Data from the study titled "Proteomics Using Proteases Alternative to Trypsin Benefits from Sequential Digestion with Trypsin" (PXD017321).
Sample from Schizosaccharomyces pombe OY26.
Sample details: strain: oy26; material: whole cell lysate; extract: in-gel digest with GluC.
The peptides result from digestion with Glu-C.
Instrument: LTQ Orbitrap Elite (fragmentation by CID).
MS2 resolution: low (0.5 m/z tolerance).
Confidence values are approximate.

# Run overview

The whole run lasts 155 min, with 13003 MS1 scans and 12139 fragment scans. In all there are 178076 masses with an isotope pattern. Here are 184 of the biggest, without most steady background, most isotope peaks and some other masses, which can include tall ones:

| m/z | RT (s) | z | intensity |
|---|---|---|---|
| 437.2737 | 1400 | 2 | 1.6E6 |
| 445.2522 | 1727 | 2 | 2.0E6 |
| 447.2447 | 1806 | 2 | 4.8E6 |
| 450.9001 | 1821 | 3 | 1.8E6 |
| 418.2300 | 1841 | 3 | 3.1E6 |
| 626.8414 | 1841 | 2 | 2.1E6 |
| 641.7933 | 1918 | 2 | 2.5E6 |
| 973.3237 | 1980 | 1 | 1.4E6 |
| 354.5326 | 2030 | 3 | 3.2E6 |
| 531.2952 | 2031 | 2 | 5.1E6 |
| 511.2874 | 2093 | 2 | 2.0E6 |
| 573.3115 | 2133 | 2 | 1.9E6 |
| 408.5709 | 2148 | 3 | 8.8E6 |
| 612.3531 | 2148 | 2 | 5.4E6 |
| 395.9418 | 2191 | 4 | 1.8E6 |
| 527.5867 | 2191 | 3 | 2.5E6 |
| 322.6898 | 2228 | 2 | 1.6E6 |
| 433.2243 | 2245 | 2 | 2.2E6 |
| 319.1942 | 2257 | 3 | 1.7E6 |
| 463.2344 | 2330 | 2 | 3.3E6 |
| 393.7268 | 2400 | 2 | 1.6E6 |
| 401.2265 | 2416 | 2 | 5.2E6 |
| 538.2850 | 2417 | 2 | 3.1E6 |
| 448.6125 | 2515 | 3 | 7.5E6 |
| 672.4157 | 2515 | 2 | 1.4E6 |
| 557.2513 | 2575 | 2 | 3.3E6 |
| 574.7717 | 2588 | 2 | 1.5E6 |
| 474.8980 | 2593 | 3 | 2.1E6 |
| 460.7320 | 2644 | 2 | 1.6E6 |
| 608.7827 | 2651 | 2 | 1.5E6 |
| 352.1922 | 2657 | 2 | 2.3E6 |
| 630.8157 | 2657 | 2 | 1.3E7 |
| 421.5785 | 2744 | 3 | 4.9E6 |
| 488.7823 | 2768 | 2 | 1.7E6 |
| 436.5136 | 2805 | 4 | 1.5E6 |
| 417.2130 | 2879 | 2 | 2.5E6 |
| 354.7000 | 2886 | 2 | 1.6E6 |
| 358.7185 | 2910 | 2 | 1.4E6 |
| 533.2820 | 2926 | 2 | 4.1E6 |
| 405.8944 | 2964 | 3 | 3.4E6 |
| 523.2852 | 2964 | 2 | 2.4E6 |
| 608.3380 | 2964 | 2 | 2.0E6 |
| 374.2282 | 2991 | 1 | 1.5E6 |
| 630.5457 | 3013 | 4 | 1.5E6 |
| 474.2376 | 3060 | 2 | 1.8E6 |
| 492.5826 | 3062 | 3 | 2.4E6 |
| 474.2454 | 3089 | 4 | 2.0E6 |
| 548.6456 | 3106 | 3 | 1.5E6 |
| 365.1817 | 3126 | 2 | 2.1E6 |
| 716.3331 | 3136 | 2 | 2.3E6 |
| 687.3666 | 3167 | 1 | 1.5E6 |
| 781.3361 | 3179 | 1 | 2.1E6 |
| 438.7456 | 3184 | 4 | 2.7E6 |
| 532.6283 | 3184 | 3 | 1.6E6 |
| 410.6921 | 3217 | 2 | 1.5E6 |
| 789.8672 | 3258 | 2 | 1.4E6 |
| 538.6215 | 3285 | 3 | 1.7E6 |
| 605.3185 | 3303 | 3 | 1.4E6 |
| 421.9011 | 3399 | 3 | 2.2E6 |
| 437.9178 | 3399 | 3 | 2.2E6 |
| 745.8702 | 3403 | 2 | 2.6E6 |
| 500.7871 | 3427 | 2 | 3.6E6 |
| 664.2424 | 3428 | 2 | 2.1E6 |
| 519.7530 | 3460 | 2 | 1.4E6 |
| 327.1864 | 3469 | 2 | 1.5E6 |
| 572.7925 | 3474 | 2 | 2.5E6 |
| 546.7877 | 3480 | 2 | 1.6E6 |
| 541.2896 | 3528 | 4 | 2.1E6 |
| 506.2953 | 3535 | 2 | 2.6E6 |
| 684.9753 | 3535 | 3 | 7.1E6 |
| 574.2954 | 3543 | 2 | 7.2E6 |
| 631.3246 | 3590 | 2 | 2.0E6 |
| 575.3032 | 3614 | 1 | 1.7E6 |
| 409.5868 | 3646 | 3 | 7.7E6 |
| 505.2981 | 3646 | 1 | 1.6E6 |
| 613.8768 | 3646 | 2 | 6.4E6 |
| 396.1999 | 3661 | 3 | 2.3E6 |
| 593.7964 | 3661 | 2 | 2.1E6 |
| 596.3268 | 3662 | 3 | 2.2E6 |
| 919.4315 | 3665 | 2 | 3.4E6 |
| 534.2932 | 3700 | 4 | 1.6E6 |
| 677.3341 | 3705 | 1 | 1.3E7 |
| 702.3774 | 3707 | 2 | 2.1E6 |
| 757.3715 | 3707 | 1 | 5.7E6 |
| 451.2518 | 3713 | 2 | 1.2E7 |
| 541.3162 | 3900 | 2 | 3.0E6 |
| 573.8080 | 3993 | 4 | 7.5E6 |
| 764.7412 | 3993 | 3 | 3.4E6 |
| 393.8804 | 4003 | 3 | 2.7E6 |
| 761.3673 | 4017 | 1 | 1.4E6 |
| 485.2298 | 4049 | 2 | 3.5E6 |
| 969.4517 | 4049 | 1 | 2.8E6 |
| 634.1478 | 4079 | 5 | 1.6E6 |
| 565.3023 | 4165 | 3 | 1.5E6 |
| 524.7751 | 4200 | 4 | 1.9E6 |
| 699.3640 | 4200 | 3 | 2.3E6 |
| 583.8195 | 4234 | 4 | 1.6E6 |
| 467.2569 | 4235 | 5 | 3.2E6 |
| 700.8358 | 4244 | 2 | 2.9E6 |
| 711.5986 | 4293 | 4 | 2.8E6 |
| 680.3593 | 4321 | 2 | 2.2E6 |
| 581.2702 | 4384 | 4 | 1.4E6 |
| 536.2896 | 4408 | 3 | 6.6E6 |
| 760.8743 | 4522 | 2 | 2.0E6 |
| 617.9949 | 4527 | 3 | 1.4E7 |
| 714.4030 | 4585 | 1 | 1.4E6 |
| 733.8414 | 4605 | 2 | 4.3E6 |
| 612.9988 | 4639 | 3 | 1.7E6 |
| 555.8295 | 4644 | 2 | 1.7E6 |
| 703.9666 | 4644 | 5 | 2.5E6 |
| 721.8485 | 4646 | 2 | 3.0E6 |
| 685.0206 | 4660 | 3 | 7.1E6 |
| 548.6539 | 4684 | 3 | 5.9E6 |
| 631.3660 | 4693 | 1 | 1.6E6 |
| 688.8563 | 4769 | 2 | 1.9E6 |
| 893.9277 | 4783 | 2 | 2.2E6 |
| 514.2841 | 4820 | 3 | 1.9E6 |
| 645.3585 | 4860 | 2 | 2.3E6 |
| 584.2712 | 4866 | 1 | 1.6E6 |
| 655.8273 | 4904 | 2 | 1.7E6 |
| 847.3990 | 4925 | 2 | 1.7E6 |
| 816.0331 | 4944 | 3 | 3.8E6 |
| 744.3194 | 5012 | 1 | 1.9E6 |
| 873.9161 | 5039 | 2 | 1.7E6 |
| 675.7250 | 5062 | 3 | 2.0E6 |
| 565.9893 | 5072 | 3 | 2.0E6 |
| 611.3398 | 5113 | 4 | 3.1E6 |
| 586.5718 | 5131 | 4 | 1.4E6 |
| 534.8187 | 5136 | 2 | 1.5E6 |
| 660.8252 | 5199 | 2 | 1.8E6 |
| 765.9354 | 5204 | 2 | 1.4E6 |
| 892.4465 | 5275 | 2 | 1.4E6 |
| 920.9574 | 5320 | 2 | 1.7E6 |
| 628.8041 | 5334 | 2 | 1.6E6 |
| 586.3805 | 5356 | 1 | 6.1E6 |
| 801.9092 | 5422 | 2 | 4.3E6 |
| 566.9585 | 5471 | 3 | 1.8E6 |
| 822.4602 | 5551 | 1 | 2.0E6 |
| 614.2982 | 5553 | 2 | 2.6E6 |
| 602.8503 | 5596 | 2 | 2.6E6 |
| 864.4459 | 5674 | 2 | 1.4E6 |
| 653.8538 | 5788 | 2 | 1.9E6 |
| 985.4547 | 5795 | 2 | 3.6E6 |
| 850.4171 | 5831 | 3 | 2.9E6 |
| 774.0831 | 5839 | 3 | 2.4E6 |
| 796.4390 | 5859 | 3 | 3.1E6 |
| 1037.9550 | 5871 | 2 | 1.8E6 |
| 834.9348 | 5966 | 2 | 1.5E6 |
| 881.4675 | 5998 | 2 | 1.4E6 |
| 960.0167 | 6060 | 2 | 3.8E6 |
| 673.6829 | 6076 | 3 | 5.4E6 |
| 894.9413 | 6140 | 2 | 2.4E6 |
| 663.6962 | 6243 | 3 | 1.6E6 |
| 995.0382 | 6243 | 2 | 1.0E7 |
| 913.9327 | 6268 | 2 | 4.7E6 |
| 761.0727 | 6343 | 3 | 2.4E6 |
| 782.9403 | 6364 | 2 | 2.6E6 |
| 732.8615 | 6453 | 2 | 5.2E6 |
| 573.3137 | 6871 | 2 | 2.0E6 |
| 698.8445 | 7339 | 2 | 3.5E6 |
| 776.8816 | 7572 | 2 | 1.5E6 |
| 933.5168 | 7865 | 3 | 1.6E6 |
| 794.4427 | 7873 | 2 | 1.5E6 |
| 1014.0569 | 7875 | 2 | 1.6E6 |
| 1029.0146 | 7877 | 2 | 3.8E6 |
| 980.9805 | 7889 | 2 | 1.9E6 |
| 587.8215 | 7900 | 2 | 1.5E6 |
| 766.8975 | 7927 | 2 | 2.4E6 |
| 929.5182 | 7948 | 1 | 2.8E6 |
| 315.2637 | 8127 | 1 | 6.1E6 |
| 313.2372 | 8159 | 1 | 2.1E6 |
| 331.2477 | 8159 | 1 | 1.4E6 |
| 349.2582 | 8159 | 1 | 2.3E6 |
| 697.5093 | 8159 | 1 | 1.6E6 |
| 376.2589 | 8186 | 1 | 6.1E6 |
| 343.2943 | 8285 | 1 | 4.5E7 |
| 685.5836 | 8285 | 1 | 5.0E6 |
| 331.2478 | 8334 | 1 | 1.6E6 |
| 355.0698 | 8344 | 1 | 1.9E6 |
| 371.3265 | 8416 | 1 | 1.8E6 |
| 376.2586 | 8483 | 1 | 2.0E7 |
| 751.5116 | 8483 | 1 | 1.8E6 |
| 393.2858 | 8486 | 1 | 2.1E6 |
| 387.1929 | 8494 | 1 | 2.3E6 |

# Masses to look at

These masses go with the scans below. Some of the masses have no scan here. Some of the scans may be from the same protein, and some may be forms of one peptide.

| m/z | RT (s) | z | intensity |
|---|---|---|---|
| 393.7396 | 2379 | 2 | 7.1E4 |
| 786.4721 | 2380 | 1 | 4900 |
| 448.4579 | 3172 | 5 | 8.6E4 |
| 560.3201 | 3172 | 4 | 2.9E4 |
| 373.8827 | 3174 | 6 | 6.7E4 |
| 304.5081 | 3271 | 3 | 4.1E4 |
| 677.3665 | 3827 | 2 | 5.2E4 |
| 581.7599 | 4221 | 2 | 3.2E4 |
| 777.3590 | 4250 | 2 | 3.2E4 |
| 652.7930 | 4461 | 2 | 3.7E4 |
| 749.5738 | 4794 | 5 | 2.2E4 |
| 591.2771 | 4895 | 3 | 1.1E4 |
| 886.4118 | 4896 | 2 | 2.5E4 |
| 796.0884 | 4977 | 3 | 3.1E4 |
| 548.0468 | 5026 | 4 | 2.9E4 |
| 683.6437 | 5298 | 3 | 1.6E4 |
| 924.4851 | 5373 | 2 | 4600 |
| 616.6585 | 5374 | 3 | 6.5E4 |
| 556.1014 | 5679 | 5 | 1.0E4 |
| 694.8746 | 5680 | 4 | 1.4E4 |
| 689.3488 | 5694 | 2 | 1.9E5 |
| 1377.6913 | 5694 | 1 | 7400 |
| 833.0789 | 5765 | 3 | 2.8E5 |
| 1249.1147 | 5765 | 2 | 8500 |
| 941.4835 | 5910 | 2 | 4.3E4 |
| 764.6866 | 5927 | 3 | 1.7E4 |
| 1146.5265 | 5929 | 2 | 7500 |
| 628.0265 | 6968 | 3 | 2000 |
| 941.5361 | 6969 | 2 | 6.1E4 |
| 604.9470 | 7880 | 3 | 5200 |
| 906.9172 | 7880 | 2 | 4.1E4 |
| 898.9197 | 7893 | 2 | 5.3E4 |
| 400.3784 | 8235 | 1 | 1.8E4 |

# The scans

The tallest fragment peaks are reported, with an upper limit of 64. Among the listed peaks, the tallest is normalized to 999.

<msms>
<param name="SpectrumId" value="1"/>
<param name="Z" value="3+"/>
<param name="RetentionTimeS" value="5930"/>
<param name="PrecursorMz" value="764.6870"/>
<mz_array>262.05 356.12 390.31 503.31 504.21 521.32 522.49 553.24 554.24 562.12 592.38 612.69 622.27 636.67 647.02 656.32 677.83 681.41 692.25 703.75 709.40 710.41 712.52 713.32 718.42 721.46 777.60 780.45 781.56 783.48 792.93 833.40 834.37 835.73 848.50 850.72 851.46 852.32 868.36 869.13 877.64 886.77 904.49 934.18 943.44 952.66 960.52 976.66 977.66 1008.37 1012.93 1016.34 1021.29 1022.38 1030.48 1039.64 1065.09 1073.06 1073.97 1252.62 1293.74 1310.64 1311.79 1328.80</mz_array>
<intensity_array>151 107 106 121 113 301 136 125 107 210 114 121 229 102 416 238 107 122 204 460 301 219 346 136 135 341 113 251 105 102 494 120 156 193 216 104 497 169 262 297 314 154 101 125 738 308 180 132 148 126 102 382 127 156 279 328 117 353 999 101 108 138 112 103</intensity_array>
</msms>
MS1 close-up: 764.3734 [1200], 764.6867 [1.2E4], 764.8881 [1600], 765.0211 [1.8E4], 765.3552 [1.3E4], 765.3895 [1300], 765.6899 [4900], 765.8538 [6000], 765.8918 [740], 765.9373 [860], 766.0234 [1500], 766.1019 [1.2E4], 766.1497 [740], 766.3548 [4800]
Identified fragments:
- 851.46: y8
- 1016.34: b20++
- 1073.06: b21++
- 712.52: b14-H2O++
- 721.46: b14++
- 877.64: b18-H2O++ or y17-H2O++
- 521.32: y4 or b5
- 709.40: y6
- 780.45: y7
- 622.27: y5
- 852.32: y8 iso1
- 886.77: y17++ or b18++
- 262.05: y2
- 1310.64: b13-H2O
- 503.31: b5-H2O or y4-H2O
- 833.40: y8-H2O
- 592.38: b6
- 777.60: y15++
- 1311.79: b13-H2O iso1
- 390.31: y3
- 781.56: y7 iso1
- 783.48: b16-H2O++
ID: SQSAFAFDNTATSIAASTMKNE
ID confidence: very high, 99%
From: Probable UTP--glucose-1-phosphate uridylyltransferase (fyu1, P78811)

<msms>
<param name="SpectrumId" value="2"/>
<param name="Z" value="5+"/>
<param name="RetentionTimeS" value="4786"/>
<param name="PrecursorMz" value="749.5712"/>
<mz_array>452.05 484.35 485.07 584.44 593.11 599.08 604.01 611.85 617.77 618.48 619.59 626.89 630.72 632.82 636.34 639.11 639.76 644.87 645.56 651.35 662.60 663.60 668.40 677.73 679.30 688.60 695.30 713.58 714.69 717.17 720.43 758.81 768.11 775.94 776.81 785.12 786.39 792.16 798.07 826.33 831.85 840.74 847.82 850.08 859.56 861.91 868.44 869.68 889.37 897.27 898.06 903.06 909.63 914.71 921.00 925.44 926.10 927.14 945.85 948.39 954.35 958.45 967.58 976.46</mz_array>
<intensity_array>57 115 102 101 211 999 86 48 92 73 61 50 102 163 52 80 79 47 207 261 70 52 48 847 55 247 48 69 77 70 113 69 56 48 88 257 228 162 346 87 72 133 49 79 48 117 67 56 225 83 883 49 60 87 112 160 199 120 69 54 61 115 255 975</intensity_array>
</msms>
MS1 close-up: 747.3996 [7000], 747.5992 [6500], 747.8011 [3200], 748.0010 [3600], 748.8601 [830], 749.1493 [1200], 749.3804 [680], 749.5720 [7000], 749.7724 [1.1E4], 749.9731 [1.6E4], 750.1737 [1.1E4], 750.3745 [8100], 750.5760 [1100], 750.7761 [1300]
Identified fragments: no assignments
ID: no peptide assigned

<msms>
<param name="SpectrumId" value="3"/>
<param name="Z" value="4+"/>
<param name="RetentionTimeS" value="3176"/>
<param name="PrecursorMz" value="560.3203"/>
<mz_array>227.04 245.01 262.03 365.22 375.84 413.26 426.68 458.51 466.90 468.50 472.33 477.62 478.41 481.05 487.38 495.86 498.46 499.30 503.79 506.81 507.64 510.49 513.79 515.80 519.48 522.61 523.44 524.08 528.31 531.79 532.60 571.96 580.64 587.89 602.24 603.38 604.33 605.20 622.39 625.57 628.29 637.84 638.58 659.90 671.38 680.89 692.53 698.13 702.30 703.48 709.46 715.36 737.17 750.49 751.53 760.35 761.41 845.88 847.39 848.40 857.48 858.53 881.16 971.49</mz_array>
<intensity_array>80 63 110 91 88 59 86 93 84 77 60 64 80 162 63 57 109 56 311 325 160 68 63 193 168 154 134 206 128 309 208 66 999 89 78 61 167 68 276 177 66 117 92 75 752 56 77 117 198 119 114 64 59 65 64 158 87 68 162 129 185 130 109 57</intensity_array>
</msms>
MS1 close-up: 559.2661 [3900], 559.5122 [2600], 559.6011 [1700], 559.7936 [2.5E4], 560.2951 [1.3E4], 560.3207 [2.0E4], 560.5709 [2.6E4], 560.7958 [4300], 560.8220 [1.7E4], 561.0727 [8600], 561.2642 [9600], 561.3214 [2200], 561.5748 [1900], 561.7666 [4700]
Identified fragments:
- 580.64: y10++
- 671.38: y18+++
- 622.39: y5
- 702.30: y12++
- 625.57: y17+++
- 604.33: y5-H2O
- 637.84: y11++
- 709.46: y19+++ or a7
- 881.16: y16++
- 365.22: b3
- 587.89: y16+++
- 375.84: y6++
- 478.41: b4
- 750.49: y6
- 680.89: b13++
ID: LNHLASTVKDPLAKKAFQKE
ID confidence: very high, 99%
From: Probable UTP--glucose-1-phosphate uridylyltransferase (fyu1, P78811)

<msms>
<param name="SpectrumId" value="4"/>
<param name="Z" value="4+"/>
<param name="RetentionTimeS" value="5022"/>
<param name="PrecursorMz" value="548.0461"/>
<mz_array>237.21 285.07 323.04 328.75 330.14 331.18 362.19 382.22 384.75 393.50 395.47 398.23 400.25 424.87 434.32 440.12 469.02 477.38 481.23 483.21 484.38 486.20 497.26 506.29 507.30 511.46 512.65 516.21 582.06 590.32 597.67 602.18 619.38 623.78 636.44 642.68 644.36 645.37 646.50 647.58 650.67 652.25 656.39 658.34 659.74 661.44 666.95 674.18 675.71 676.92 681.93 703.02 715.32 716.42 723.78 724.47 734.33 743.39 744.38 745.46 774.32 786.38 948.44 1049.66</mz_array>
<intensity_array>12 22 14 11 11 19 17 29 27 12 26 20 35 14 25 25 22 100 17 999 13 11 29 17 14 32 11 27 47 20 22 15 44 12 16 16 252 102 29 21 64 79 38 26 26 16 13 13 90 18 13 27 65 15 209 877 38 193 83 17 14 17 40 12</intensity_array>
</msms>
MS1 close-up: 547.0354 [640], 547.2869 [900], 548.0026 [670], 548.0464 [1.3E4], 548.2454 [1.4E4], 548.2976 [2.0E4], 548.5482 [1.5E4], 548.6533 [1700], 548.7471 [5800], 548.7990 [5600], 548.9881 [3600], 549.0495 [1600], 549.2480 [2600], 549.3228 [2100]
Identified fragments:
- 483.21: y13+++
- 644.36: b5
- 723.78: y13++
- 743.39: b6
- 645.37: b5 iso1
- 675.71: y12++ or b18-H2O+++
- 744.38: b6 iso1
- 400.25: b3
- 497.26: b4
- 382.22: b3-H2O
- 658.34: y5
- 285.07: y2
- 398.23: y3
ID: HVYPFVPGGKALHQFILHE
ID confidence: very high, 99%
From: Acetolactate synthase, mitochondrial (ilv1, P36620)

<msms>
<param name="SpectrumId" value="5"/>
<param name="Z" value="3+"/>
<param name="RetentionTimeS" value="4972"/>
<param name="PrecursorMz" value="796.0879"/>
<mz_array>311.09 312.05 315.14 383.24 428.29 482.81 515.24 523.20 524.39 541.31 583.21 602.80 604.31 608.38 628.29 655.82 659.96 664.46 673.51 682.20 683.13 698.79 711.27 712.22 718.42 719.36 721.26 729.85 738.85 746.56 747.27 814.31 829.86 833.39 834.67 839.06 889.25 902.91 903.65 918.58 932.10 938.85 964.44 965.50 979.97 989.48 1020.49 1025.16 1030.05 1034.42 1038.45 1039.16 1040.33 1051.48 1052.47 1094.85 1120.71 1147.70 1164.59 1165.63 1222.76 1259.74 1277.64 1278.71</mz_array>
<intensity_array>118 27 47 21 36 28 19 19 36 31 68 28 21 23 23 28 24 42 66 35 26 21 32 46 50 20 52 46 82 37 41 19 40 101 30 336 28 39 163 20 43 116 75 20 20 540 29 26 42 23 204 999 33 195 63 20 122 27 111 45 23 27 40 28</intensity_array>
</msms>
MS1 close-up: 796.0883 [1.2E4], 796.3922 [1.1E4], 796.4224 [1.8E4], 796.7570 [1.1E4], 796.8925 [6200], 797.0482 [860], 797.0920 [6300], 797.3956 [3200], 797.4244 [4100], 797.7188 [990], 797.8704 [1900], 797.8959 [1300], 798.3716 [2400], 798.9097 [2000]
Identified fragments:
- 989.48: b19++
- 839.06: y15++
- 1038.45: b20++
- 311.09: y2
- 1164.59: b11
- 1165.63: b11 iso1
- 746.56: b14++
- 711.27: y6
ID: ISPKNIGKVVQPTEAIEGDVYE
ID confidence: high, 90%
From: Acetolactate synthase, mitochondrial (ilv1, P36620)

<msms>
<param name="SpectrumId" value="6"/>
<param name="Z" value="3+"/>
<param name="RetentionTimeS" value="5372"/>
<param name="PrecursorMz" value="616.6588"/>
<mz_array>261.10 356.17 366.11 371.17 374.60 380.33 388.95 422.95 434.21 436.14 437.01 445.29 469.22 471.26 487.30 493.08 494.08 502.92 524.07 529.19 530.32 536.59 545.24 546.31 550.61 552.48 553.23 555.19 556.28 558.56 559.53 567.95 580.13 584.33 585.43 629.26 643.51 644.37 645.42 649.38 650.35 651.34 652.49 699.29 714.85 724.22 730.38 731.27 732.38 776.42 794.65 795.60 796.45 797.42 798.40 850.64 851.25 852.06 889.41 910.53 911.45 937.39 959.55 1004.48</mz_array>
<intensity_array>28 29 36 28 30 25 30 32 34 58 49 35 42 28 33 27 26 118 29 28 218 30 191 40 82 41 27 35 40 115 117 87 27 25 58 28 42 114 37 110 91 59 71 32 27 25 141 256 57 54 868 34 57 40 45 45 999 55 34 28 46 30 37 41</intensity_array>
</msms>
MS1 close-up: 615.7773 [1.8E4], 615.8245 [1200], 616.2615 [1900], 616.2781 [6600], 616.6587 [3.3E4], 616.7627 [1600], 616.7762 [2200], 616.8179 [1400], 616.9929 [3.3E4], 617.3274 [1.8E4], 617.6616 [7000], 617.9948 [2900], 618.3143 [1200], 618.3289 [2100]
Identified fragments:
- 851.25: b15++
- 794.65: b14++
- 731.27: y6
- 530.32: b14+++
- 545.24: y4
- 730.38: b13++ or y13-H2O++
- 502.92: b9++
- 559.53: b10++
- 644.37: y5
- 567.95: b15+++
- 550.61: b10-H2O++ or b10-NH3++
- 732.38: y6 iso1
- 776.42: b7
- 1004.48: b9
- 546.31: y4 iso1
- 645.42: y5 iso1
- 959.55: y8
- 889.41: b8
- 629.26: b6
- 261.10: y2
ID: VRDGNSFLDLSVRQIE
ID confidence: very high, 99%
From: Probable UTP--glucose-1-phosphate uridylyltransferase (fyu1, P78811)

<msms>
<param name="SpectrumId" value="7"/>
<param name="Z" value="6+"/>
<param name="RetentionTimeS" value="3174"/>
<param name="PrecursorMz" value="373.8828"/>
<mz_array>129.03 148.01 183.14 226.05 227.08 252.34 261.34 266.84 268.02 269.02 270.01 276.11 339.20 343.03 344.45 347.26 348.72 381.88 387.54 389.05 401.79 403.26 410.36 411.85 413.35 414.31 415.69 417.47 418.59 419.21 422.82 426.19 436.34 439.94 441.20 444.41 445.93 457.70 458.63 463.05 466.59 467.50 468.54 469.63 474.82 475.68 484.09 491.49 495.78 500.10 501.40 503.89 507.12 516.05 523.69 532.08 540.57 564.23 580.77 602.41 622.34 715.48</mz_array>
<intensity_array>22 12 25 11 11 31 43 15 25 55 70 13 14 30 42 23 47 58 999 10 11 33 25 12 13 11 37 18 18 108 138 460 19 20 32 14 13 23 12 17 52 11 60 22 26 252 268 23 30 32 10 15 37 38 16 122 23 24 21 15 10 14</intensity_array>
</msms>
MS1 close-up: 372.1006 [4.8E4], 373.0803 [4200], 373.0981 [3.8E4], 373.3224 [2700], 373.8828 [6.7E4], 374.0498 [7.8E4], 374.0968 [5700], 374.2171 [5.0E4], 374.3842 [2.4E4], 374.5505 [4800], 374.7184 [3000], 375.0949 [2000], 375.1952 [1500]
Identified fragments:
- 387.54: y10+++
- 475.68: y8++
- 532.08: y9++ or b10-NH3++
- 419.21: b8++
- 347.26: b3-H2O
ID: LNHLASTVKDPLAKKAFQKE
ID confidence: very high, 99%
From: Probable UTP--glucose-1-phosphate uridylyltransferase (fyu1, P78811)

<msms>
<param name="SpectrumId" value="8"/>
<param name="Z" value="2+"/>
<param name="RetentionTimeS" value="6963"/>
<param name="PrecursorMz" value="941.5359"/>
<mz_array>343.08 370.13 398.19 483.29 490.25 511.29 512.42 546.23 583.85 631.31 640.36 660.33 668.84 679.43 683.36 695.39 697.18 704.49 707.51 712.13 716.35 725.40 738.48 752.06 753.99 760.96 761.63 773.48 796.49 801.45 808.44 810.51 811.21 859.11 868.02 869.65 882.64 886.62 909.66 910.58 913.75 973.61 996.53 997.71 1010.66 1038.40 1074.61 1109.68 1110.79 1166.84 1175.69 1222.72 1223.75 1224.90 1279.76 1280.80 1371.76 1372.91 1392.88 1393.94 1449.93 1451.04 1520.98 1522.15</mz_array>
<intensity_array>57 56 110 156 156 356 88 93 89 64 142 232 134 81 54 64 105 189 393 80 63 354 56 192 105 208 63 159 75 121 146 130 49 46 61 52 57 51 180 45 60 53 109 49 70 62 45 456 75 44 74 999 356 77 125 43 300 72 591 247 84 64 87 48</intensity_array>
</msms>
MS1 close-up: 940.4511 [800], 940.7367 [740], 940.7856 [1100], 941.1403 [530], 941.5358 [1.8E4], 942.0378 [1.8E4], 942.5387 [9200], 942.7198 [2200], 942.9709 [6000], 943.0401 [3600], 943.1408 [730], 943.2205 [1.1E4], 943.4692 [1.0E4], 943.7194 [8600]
Identified fragments:
- 1222.72: b11
- 1392.88: b13
- 1109.68: b10
- 707.51: b6
- 511.29: b4
- 1223.75: b11 iso1
- 725.40: b14++
- 1371.76: y14
- 1393.94: b13 iso1
- 660.33: y7
- 760.96: b15++
- 909.66: b8
- 773.48: y8
- 490.25: y5
- 483.29: a4
- 808.44: b7
- 640.36: b12++
- 810.51: b16++
- 1279.76: b12
- 398.19: b3
- 996.53: b9
- 697.18: b13++
- 512.42: b4 iso1
- 1520.98: b15
- 1449.93: b14
- 679.43: a6
- 1110.79: b10 iso1
- 1175.69: y12
- 1372.91: y14 iso1
- 1451.04: b14 iso1
- 868.02: b17++
- 370.13: a3
- 973.61: y10
- 886.62: y9
- 997.71: b9 iso1
- 1522.15: b15 iso1
- 910.58: b8 iso1
- 1074.61: y11
- 1280.80: b12 iso1
ID: RLQIPVTTSLLGLGAVDE
ID confidence: very high, 99%
From: Acetolactate synthase, mitochondrial (ilv1, P36620)

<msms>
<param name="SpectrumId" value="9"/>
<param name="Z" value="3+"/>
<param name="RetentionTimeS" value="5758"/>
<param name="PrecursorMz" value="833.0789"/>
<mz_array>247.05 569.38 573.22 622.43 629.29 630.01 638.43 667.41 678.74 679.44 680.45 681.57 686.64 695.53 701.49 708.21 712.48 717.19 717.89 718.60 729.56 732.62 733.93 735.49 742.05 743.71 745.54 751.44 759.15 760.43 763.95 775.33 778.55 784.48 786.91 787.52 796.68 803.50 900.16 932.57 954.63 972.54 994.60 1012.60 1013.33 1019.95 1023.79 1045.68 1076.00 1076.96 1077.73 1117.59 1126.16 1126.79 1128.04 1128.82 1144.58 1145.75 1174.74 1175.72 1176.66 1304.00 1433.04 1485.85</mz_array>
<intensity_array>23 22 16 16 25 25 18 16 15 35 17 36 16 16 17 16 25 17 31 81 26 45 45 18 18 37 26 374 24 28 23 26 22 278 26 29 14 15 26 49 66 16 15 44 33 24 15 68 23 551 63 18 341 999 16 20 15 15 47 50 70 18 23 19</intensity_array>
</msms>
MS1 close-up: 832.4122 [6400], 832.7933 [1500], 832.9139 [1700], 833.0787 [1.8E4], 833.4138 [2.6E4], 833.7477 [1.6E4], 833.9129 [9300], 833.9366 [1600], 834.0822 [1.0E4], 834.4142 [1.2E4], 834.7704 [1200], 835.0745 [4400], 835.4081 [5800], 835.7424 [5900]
Identified fragments:
- 1076.96: b19++
- 751.44: b20+++
- 1126.16: b20++
- 784.48: b21+++
- 1175.72: b21++
- 932.57: y16-H2O++
- 786.91: b14++
- 629.29: b11++
- 247.05: y2
ID: DARGSEINWDLVESPKPEQVVE
ID confidence: high, 90%
From: Probable UTP--glucose-1-phosphate uridylyltransferase (fyu1, P78811)

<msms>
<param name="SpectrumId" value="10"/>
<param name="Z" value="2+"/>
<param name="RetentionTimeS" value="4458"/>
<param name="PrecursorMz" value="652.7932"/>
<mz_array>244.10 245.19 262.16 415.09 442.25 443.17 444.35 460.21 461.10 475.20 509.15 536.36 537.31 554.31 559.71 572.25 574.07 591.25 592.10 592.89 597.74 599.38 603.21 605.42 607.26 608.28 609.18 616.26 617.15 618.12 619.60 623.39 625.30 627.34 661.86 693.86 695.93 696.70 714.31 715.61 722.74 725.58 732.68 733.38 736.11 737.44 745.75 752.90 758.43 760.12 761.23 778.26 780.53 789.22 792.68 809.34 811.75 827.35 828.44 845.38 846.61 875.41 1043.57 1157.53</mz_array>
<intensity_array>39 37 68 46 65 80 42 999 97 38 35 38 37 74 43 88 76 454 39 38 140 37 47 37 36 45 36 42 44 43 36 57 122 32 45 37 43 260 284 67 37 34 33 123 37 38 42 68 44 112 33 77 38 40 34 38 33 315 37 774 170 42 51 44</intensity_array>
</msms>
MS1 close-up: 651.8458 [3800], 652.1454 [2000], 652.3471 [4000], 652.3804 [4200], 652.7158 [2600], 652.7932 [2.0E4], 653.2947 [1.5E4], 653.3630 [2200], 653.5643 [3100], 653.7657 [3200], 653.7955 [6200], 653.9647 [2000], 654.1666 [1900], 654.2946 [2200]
Identified fragments:
- 460.21: y4
- 845.38: b10
- 591.25: y5
- 827.35: b10-H2O
- 714.31: b9
- 733.38: y7
- 625.30: b8-H2O
- 461.10: y4 iso1
- 572.25: b7
- 443.17: y4-NH3
- 554.31: b7-H2O
- 262.16: y2
- 442.25: y4-H2O
- 1043.57: b12
- 1157.53: b13
- 592.10: y5 iso1
- 244.10: y2-H2O
- 828.44: b10-H2O iso1
ID: SLGADGAAAMPTNE
ID confidence: very high, 99%
From: Protein transport protein sec24 (sec24, Q9UUI5)

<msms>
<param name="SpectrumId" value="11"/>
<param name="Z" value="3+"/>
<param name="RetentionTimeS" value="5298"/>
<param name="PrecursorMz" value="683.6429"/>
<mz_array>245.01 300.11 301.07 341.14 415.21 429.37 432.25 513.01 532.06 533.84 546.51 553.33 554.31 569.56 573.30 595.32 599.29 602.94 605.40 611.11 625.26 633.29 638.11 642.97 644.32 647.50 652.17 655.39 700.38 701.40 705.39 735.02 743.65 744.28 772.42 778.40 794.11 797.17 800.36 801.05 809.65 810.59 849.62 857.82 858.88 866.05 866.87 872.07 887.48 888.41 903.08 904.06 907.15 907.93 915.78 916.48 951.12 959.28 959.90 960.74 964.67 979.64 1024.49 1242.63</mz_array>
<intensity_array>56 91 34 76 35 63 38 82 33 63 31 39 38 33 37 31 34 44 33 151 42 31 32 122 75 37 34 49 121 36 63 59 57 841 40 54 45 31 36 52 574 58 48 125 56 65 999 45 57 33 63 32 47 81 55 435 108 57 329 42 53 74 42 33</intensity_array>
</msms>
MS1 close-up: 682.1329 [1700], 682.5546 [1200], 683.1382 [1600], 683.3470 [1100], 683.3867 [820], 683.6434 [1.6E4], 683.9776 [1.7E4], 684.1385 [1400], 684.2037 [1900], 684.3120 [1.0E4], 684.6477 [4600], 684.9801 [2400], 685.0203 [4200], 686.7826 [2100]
Identified fragments:
- 866.87: y15++
- 744.28: y13++
- 809.65: y14++
- 959.90: y17++
- 611.11: y16+++
- 857.82: y15-H2O++ or y15-NH3++
- 642.97: y11++
- 700.38: y12++
- 300.11: b3-H2O
- 513.01: y9++
- 644.32: y6
- 903.08: b16++
- 887.48: y8
- 245.01: y2
- 1024.49: y9
- 772.42: y7
- 432.25: b4
- 573.30: y5
- 415.21: b4-NH3
- 888.41: y8 iso1
- 633.29: b6-NH3
ID: MSVNMSDFLHDQATRAPE
ID confidence: very high, 99%
From: Probable 26S proteasome regulatory subunit rpn9 (rpn9, Q9US13)

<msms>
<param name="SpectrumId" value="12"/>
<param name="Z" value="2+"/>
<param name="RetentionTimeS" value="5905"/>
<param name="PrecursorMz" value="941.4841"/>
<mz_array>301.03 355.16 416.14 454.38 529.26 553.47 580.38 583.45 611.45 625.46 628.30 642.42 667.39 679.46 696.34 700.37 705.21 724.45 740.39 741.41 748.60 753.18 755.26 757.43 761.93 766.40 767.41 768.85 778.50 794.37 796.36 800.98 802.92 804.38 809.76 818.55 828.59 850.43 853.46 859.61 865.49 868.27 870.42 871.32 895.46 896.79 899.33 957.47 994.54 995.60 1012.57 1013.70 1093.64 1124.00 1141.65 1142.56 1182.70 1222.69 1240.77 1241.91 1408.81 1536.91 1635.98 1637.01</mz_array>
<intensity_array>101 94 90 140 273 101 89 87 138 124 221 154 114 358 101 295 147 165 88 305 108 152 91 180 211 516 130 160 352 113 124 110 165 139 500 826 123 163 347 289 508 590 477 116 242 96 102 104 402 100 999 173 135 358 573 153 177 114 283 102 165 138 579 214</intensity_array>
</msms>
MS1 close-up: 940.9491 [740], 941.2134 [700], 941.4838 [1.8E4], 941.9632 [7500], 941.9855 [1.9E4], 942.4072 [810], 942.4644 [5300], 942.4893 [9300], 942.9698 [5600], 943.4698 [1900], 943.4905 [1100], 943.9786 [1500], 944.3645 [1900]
Identified fragments:
- 1012.57: y9
- 818.55: b14++
- 868.27: b15++
- 1635.98: b14
- 1141.65: y10
- 870.42: b7
- 853.46: b7-NH3
- 741.41: b6
- 700.37: y6
- 1240.77: y11
- 529.26: b4
- 1637.01: b14 iso1
- 1182.70: b10
- 1013.70: y9 iso1
- 724.45: b6-NH3
- 1408.81: b12
- 642.42: b5
- 1142.56: y10 iso1
- 1536.91: b13
- 625.46: b5-NH3
- 828.59: y7
- 871.32: b7 iso1
- 1222.69: y11-H2O
- 957.47: b8
- 1241.91: y11 iso1
ID: INWDLVESPKPEQVVE
ID confidence: very high, 99%
From: Probable UTP--glucose-1-phosphate uridylyltransferase (fyu1, P78811)

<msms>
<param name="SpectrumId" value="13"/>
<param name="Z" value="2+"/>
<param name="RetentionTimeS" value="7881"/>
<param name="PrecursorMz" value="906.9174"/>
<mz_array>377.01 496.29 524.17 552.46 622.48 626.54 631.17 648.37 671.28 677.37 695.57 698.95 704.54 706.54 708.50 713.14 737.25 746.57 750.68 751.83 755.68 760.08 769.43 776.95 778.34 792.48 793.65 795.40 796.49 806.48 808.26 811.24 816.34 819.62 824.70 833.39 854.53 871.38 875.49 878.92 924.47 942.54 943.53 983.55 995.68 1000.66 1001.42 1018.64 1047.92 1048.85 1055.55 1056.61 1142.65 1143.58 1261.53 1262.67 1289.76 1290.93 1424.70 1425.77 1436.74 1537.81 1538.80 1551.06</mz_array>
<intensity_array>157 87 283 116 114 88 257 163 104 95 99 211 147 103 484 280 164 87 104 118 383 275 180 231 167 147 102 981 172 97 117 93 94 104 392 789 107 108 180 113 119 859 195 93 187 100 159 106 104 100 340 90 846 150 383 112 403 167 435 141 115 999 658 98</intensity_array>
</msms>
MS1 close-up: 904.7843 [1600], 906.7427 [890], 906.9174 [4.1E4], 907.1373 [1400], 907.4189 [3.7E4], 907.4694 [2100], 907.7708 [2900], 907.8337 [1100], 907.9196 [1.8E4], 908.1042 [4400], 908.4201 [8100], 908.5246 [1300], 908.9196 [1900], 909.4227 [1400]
Identified fragments:
- 1537.81: b12
- 795.40: y6
- 942.54: y7
- 1142.65: y9
- 833.39: y13++ or b13++
- 1538.80: b12 iso1
- 708.50: y5
- 1424.70: b11
- 1289.76: y10
- 824.70: y13-H2O++ or b13-H2O++
- 1261.53: b10
- 1055.55: y8
- 524.17: b4
- 943.53: y7 iso1
- 796.49: y6 iso1
- 778.34: y6-NH3
- 1290.93: y10 iso1
- 1001.42: b8-NH3
- 377.01: b3
- 1143.58: y9 iso1
- 1425.77: b11 iso1
- 924.47: y7-H2O
- 552.46: y4
- 1436.74: y11
- 1262.67: b10 iso1
- 871.38: b7
- 854.53: b7-NH3
- 1018.64: b8
- 671.28: b5
- 1551.06: y12
- 1056.61: y8 iso1
- 496.29: a4
ID: M[Oxidation]DNFFSLFSRYLQE
ID confidence: very high, 99%
From: Probable UTP--glucose-1-phosphate uridylyltransferase (fyu1, P78811)

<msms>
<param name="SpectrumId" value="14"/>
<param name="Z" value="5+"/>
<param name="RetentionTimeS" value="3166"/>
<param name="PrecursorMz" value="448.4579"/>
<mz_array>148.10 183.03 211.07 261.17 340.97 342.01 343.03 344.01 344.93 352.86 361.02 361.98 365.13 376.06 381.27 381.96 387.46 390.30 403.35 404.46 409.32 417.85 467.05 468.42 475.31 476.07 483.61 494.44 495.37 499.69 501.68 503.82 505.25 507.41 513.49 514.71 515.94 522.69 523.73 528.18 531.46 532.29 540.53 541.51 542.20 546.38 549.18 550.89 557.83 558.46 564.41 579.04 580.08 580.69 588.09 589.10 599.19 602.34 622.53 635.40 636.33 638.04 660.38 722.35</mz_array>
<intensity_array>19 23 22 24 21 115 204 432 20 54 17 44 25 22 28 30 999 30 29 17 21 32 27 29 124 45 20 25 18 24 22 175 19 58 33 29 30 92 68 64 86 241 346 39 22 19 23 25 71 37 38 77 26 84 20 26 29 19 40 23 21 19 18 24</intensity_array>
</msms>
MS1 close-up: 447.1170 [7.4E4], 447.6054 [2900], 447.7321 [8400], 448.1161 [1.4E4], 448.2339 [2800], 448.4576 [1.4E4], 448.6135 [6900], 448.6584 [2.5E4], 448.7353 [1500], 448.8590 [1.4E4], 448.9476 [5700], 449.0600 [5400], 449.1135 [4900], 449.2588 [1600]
Identified fragments:
- 387.46: y10+++
- 540.53: b10++
- 532.29: b5-NH3 or y9++
- 475.31: y8++
- 531.46: b10-H2O++ or b5-H2O
- 580.69: y10++
- 365.13: b3
- 549.18: b5
ID: LNHLASTVKDPLAKKAFQKE
ID confidence: very high, 99%
From: Probable UTP--glucose-1-phosphate uridylyltransferase (fyu1, P78811)

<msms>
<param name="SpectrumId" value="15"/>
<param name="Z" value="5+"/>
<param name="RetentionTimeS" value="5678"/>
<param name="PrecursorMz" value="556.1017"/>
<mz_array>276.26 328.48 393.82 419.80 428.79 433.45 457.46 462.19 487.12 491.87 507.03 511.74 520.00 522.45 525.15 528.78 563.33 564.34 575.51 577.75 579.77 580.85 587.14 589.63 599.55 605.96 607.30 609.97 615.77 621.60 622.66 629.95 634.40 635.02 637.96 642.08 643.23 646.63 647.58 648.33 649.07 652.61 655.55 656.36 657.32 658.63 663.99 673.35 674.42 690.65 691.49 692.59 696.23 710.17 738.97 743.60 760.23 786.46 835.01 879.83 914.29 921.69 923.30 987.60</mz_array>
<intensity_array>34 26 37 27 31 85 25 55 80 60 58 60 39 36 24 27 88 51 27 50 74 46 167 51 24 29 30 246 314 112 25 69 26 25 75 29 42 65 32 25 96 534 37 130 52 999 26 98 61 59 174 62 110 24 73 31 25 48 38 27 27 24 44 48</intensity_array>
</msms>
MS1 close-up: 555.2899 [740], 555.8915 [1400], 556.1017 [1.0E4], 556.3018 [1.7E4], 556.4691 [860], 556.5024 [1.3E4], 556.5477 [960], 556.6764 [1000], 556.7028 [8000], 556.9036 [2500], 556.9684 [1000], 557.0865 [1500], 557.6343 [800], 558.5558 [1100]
Identified fragments:
- 658.63: b17+++
- 652.61: b17-H2O+++
- 615.77: b16+++ or b6
- 691.49: y5
- 587.14: b15+++
- 696.23: b18+++
- 563.33: y4
- 487.12: b13+++
- 692.59: y5 iso1
- 276.26: y2
- 743.60: b7
ID: SATKNIKIPSRFDWLSQIQTWKE
ID confidence: very high, 99%
From: Acetolactate synthase, mitochondrial (ilv1, P36620)

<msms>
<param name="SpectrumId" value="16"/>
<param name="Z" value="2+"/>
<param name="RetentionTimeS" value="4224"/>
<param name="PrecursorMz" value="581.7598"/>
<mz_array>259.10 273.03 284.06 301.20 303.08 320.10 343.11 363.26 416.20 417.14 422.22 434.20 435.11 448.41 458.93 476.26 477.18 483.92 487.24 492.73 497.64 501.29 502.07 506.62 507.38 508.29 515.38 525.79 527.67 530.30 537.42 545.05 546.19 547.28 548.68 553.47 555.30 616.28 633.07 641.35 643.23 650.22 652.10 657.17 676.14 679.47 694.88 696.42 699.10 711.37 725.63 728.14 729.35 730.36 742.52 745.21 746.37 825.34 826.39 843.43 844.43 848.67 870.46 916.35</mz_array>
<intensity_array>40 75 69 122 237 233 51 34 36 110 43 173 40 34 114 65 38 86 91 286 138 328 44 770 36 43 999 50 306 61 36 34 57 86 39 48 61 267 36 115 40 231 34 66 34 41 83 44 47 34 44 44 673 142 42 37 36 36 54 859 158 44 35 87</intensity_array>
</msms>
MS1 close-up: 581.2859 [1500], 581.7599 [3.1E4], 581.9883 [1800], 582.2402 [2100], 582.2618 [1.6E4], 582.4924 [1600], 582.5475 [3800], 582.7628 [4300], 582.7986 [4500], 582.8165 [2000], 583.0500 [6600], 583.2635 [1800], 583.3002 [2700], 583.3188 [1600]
Identified fragments:
- 515.38: b9++ or y9-H2O++
- 843.43: b8
- 729.35: b7
- 616.28: b6
- 303.08: y2-NH3
- 320.10: y2
- 434.20: y3
- 844.43: b8 iso1
- 730.36: b7 iso1
- 417.14: y3-NH3
- 487.24: b5
- 547.28: y4
- 530.30: y4-NH3
- 826.39: b8-NH3
- 343.11: b3
- 435.11: y3 iso1
- 416.20: y3-H2O
- 825.34: b8-H2O
- 711.37: b7-H2O
ID: DARGSEINWD
ID confidence: very high, 99%
From: Probable UTP--glucose-1-phosphate uridylyltransferase (fyu1, P78811)

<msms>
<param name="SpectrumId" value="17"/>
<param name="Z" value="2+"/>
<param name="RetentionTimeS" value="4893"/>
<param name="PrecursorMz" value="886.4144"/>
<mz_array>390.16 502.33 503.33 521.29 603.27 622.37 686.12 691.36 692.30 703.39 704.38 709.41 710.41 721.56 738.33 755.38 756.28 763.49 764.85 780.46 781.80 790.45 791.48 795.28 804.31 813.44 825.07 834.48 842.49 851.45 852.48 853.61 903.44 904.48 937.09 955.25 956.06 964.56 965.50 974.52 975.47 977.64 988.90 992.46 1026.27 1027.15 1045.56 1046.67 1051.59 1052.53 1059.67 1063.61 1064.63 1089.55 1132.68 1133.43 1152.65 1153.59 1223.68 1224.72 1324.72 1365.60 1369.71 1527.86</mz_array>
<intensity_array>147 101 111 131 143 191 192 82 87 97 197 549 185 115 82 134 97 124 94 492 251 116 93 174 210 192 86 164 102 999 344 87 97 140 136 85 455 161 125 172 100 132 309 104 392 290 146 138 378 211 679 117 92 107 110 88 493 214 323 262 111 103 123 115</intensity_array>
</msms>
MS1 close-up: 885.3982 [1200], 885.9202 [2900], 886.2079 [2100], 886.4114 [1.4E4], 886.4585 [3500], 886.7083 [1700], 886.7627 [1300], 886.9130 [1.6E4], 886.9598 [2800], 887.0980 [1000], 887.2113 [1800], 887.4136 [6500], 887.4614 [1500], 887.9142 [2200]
Against scan 1, this peptide measures about 520.22 Da lighter. The peaks in common include that scan's y3, y5, y6, y7 and y8.
Identified fragments:
- 851.45: y8
- 709.41: y6
- 1152.65: y11
- 780.46: y7
- 1051.59: y10
- 852.48: y8 iso1
- 1223.68: y12
- 1224.72: y12 iso1
- 1153.59: y11 iso1
- 1052.53: y10 iso1
- 704.38: b7-NH3
- 622.37: y5
- 710.41: y6 iso1
- 974.52: b10-H2O
- 834.48: y8-NH3
- 964.56: y9
- 390.16: y3
- 1045.56: b11-H2O
- 603.27: b6-NH3
- 904.48: b9-NH3
- 521.29: y4
- 965.50: y9 iso1
- 1063.61: b11
- 790.45: b8-H2O
- 503.33: y4-H2O
- 1324.72: y13
- 1132.68: b12-H2O
- 992.46: b10
- 1365.60: b14-NH3
- 703.39: b7-H2O
- 903.44: b9-H2O
- 1064.63: b11 iso1
- 691.36: y6-H2O
ID: AFDNTATSIAASTMKNE
ID confidence: very high, 99%
From: Probable UTP--glucose-1-phosphate uridylyltransferase (fyu1, P78811)

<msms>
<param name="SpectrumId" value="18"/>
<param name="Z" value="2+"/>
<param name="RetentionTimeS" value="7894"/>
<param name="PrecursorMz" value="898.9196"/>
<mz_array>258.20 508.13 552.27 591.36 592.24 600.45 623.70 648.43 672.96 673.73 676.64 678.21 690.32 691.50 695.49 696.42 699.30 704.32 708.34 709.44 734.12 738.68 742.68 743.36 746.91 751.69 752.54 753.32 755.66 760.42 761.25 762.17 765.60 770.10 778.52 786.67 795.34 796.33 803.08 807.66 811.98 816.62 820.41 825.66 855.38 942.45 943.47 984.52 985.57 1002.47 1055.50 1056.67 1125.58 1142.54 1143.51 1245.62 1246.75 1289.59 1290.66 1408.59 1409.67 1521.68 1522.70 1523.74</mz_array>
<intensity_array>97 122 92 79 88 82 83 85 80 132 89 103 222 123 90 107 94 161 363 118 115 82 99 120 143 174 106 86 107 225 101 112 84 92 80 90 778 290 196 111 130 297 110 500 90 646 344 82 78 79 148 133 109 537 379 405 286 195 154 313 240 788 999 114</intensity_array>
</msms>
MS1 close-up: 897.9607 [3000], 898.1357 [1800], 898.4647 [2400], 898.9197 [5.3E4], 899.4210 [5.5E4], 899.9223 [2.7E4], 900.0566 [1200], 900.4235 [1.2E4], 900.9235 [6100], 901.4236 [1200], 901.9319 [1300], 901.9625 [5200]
Compared with scan 13, the neutral mass is about 16.00 Da lighter. Recurring here: scan 13's y4, y5, y6, y7, y8, y9 and y10. Moved by the same mass: that scan's b4 to 508.13, b7 to 855.38, b8 to 1002.47, b10 to 1245.62, b11 to 1408.59.
Identified fragments:
- 1521.68: b12
- 795.34: y6
- 942.45: y7
- 1142.54: y9
- 825.66: b13++
- 1245.62: b10
- 1143.51: y9 iso1
- 708.34: y5
- 943.47: y7 iso1
- 1408.59: b11
- 796.33: y6 iso1
- 1246.75: b10 iso1
- 1409.67: b11 iso1
- 690.32: y5-H2O
- 1289.59: y10
- 1290.66: y10 iso1
- 1055.50: y8
- 691.50: y5-H2O iso1
- 508.13: b4
- 709.44: y5 iso1
- 552.27: y4
- 855.38: b7
- 778.52: y6-NH3
- 1002.47: b8
ID: MDNFFSLFSRYLQE
ID confidence: very high, 99%
From: Probable UTP--glucose-1-phosphate uridylyltransferase (fyu1, P78811)

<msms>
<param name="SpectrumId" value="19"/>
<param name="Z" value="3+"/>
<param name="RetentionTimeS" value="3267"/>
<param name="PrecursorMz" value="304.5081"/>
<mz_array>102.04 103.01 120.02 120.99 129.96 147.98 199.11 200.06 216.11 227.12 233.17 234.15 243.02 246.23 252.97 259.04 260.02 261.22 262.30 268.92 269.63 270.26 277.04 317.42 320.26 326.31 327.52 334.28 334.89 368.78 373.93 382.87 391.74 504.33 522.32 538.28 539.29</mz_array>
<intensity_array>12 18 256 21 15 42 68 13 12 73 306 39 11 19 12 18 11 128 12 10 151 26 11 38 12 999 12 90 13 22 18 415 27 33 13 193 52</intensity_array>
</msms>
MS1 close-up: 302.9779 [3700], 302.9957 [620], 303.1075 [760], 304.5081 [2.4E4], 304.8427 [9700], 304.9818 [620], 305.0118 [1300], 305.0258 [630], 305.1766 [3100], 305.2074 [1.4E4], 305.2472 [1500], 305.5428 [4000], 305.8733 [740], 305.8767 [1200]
Identified fragments:
- 326.31: y5++
- 382.87: y6++ or b6++
- 233.17: a2
- 120.02: imm F
- 538.28: y4
- 269.63: y4++
- 261.22: b2
- 227.12: b4-H2O++
- 539.29: y4 iso1
- 147.98: y1
ID: FILPRHE
ID confidence: very high, 99%
From: Acetolactate synthase, mitochondrial (ilv1, P36620)

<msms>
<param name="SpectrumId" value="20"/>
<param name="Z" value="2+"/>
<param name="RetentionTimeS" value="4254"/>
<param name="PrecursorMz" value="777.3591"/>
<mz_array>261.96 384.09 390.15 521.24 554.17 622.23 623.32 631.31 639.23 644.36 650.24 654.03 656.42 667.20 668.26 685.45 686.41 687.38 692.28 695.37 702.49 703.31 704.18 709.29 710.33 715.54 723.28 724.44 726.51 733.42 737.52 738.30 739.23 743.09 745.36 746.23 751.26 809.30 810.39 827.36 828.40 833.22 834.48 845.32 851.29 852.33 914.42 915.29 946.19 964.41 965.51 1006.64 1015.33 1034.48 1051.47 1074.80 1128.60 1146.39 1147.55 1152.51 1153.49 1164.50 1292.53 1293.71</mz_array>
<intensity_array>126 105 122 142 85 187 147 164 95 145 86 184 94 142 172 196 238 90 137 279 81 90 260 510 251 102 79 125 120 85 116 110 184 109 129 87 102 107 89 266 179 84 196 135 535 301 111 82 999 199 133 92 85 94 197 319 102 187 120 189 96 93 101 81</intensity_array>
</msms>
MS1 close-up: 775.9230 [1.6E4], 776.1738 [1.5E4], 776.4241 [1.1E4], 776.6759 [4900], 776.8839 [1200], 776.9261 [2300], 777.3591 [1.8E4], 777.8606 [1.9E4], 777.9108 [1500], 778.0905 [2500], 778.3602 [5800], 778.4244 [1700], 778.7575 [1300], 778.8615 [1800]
Against scan 17, the neutral mass is about 218.11 Da lighter. The peaks in common include that scan's y3, y4, y5, y6, y8, y9, y10 and y11. Moved by the same mass: scan 17's b11 to 845.32 (b9 here).
Identified fragments:
- 851.29: y8
- 709.29: y6
- 852.33: y8 iso1
- 827.36: b9-H2O
- 710.33: y6 iso1
- 964.41: y9
- 1051.47: y10
- 1152.51: y11
- 1146.39: b12-H2O
- 622.23: y5
- 828.40: b9-H2O iso1
- 521.24: y4
- 692.28: y6-NH3
- 845.32: b9
- 965.51: y9 iso1
- 261.96: y2
- 390.15: y3
- 1147.55: b12-H2O iso1
- 914.42: b10-H2O
- 384.09: b4-H2O
- 1292.53: b13
- 1153.49: y11 iso1
- 1034.48: y10-NH3
- 1164.50: b12
- 703.31: b7
- 1015.33: b11-H2O
- 915.29: b10-H2O iso1
- 1293.71: b13 iso1
ID: DNTATSIAASTMKNE
ID confidence: very high, 99%
From: Probable UTP--glucose-1-phosphate uridylyltransferase (fyu1, P78811)

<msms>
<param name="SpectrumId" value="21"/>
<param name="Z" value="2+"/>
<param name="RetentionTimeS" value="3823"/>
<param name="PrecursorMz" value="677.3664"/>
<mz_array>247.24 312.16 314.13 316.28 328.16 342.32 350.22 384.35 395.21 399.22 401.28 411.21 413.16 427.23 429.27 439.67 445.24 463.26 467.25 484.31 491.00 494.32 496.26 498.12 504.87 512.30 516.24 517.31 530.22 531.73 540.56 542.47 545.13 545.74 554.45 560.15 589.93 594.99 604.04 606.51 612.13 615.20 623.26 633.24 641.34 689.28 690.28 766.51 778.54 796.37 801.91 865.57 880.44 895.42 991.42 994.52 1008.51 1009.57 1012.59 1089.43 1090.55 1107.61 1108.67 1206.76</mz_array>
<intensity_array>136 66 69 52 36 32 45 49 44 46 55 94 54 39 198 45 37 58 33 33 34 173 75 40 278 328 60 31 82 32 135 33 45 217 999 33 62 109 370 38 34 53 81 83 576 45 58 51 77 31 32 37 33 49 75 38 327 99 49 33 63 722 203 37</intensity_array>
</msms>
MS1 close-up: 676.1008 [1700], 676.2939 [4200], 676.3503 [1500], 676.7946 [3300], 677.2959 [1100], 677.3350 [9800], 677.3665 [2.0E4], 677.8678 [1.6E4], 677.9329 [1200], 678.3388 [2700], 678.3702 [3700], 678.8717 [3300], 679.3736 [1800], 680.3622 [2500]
Compared with scan 12, the neutral mass is about 528.24 Da lighter. Shared peaks include that scan's y9. Moved by the same mass: scan 12's b7 to 342.32 (b3 here), b8 to 429.27 (b4 here), b12 to 880.44 (b8 here), b13 to 1008.51 (b9 here), b14 to 1107.61 (b10 here).
Identified fragments:
- 554.45: b10++
- 1107.61: b10
- 604.04: b11++
- 1008.51: b9
- 504.87: b9++
- 1108.67: b10 iso1
- 429.27: b4
- 247.24: y2
- 594.99: b11-H2O++
- 1009.57: b9 iso1
- 411.21: b4-H2O
- 314.13: a3
- 1090.55: b10-NH3
- 401.28: a4
- 1012.59: y9
- 994.52: y9-H2O
- 1206.76: b11
- 328.16: y3-H2O
- 880.44: b8
- 342.32: b3
ID: LVESPKPEQVVE
ID confidence: very high, 99%
From: Probable UTP--glucose-1-phosphate uridylyltransferase (fyu1, P78811)

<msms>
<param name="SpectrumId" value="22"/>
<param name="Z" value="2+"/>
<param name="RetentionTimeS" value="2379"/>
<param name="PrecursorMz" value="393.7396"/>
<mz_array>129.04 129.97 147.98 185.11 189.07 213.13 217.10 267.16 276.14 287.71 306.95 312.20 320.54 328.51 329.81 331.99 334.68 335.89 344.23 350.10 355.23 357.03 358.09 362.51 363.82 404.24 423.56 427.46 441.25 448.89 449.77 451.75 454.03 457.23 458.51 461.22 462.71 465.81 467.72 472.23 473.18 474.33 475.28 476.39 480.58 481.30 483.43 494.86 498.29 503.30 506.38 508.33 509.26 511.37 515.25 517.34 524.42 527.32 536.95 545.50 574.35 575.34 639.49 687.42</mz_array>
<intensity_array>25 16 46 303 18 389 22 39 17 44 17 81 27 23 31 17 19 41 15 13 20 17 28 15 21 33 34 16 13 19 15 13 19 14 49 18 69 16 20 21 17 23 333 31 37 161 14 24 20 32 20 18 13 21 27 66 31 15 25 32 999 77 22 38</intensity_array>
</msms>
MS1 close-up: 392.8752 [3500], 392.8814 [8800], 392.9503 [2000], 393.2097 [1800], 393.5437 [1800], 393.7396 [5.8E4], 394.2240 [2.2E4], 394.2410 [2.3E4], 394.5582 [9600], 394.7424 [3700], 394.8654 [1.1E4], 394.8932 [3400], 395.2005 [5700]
Identified fragments:
- 574.35: y5
- 213.13: b2
- 475.28: y4
- 185.11: a2
- 312.20: b3
- 575.34: y5 iso1
- 147.98: y1
- 287.71: y5++
- 687.42: y6
- 404.24: y3
- 476.39: y4 iso1
- 639.49: b6
- 511.37: b5
ID: VLVAQKE
ID confidence: very high, 99%
From: Acetolactate synthase, mitochondrial (ilv1, P36620)

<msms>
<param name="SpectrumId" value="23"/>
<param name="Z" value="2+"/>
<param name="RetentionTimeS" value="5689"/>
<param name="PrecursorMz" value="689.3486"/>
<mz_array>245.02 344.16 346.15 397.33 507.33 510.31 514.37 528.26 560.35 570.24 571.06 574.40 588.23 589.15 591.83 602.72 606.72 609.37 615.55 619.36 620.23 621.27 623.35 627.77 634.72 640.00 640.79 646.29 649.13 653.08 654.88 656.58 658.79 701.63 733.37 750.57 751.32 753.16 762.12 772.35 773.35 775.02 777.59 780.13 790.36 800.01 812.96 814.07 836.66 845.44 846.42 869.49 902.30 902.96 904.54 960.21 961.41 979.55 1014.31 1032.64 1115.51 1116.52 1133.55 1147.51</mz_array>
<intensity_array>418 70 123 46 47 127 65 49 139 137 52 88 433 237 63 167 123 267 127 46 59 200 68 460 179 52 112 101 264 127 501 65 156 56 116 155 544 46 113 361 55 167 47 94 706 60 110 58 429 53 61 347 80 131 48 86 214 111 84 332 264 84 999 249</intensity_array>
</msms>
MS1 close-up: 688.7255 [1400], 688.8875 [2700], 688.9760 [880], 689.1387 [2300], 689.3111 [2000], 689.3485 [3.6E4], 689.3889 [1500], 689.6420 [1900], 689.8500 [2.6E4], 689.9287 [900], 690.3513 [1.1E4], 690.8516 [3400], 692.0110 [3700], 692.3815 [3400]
Identified fragments:
- 1133.55: b10
- 790.36: b7
- 751.32: y6
- 588.23: y5
- 245.02: y2
- 772.35: b7-H2O
- 1032.64: b9
- 609.37: b6-H2O
- 1115.51: b10-H2O
- 1147.51: y10-H2O
- 961.41: y8-H2O
- 570.24: y5-H2O
- 346.15: y3
- 979.55: y8
- 514.37: b5
- 846.42: y7-H2O
- 773.35: b7-H2O iso1
- 571.06: y5-H2O iso1
- 904.54: b8
ID: LVSVDLYNQTPE
ID confidence: very high, 99%
From: Protein transport protein sec24 (sec24, Q9UUI5)

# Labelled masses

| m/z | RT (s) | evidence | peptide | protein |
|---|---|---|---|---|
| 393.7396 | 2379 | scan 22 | VLVAQKE | ilv1 |
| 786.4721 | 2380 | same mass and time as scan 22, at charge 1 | VLVAQKE | ilv1 |
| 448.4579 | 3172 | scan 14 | LNHLASTVKDPLAKKAFQKE | fyu1 |
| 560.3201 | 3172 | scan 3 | LNHLASTVKDPLAKKAFQKE | fyu1 |
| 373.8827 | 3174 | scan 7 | LNHLASTVKDPLAKKAFQKE | fyu1 |
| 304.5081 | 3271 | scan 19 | FILPRHE | ilv1 |
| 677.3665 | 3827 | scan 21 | LVESPKPEQVVE | fyu1 |
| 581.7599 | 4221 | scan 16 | DARGSEINWD | fyu1 |
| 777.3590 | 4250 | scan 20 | DNTATSIAASTMKNE | fyu1 |
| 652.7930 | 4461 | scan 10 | SLGADGAAAMPTNE | sec24 |
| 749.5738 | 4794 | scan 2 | no label | - |
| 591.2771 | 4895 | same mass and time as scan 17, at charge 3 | AFDNTATSIAASTMKNE | fyu1 |
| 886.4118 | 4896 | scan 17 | AFDNTATSIAASTMKNE | fyu1 |
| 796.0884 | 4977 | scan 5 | ISPKNIGKVVQPTEAIEGDVYE | ilv1 |
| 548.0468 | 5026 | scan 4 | HVYPFVPGGKALHQFILHE | ilv1 |
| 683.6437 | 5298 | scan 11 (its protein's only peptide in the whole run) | MSVNMSDFLHDQATRAPE | rpn9 (rests on one peptide) |
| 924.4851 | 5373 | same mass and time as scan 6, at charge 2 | VRDGNSFLDLSVRQIE | fyu1 |
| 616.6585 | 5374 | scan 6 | VRDGNSFLDLSVRQIE | fyu1 |
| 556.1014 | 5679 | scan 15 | SATKNIKIPSRFDWLSQIQTWKE | ilv1 |
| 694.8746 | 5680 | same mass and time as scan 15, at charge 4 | SATKNIKIPSRFDWLSQIQTWKE | ilv1 |
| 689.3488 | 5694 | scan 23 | LVSVDLYNQTPE | sec24 |
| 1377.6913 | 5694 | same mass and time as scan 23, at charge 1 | LVSVDLYNQTPE | sec24 |
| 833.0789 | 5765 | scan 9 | DARGSEINWDLVESPKPEQVVE | fyu1 |
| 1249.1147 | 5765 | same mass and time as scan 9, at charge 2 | DARGSEINWDLVESPKPEQVVE | fyu1 |
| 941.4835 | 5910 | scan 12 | INWDLVESPKPEQVVE | fyu1 |
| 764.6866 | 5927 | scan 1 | SQSAFAFDNTATSIAASTMKNE | fyu1 |
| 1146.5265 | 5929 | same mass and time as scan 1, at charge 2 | SQSAFAFDNTATSIAASTMKNE | fyu1 |
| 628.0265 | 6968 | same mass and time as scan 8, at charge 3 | RLQIPVTTSLLGLGAVDE | ilv1 |
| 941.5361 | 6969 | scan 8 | RLQIPVTTSLLGLGAVDE | ilv1 |
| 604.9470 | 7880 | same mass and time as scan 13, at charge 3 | M[Oxidation]DNFFSLFSRYLQE | fyu1 |
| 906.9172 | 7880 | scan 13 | M[Oxidation]DNFFSLFSRYLQE | fyu1 |
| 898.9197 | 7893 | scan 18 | MDNFFSLFSRYLQE | fyu1 |
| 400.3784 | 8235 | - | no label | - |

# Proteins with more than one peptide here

- Scans 1, 3, 6, 7, 9, 12, 13, 14, 16, 17, 18, 20 and 21: 10 peptides of Probable UTP--glucose-1-phosphate uridylyltransferase (fyu1, P78811). These scans cover residues 15-92 and 134-149 of its 506 residues.
- Scans 4, 5, 8, 15, 19 and 22: 6 peptides of Acetolactate synthase, mitochondrial (ilv1, P36620). These scans cover residues 128-134, 322-339, 404-425, 432-454 and 641-666 of its 669 residues.
- Scans 10 and 23: 2 peptides of Protein transport protein sec24 (sec24, Q9UUI5). These scans cover residues 150-175 of its 926 residues.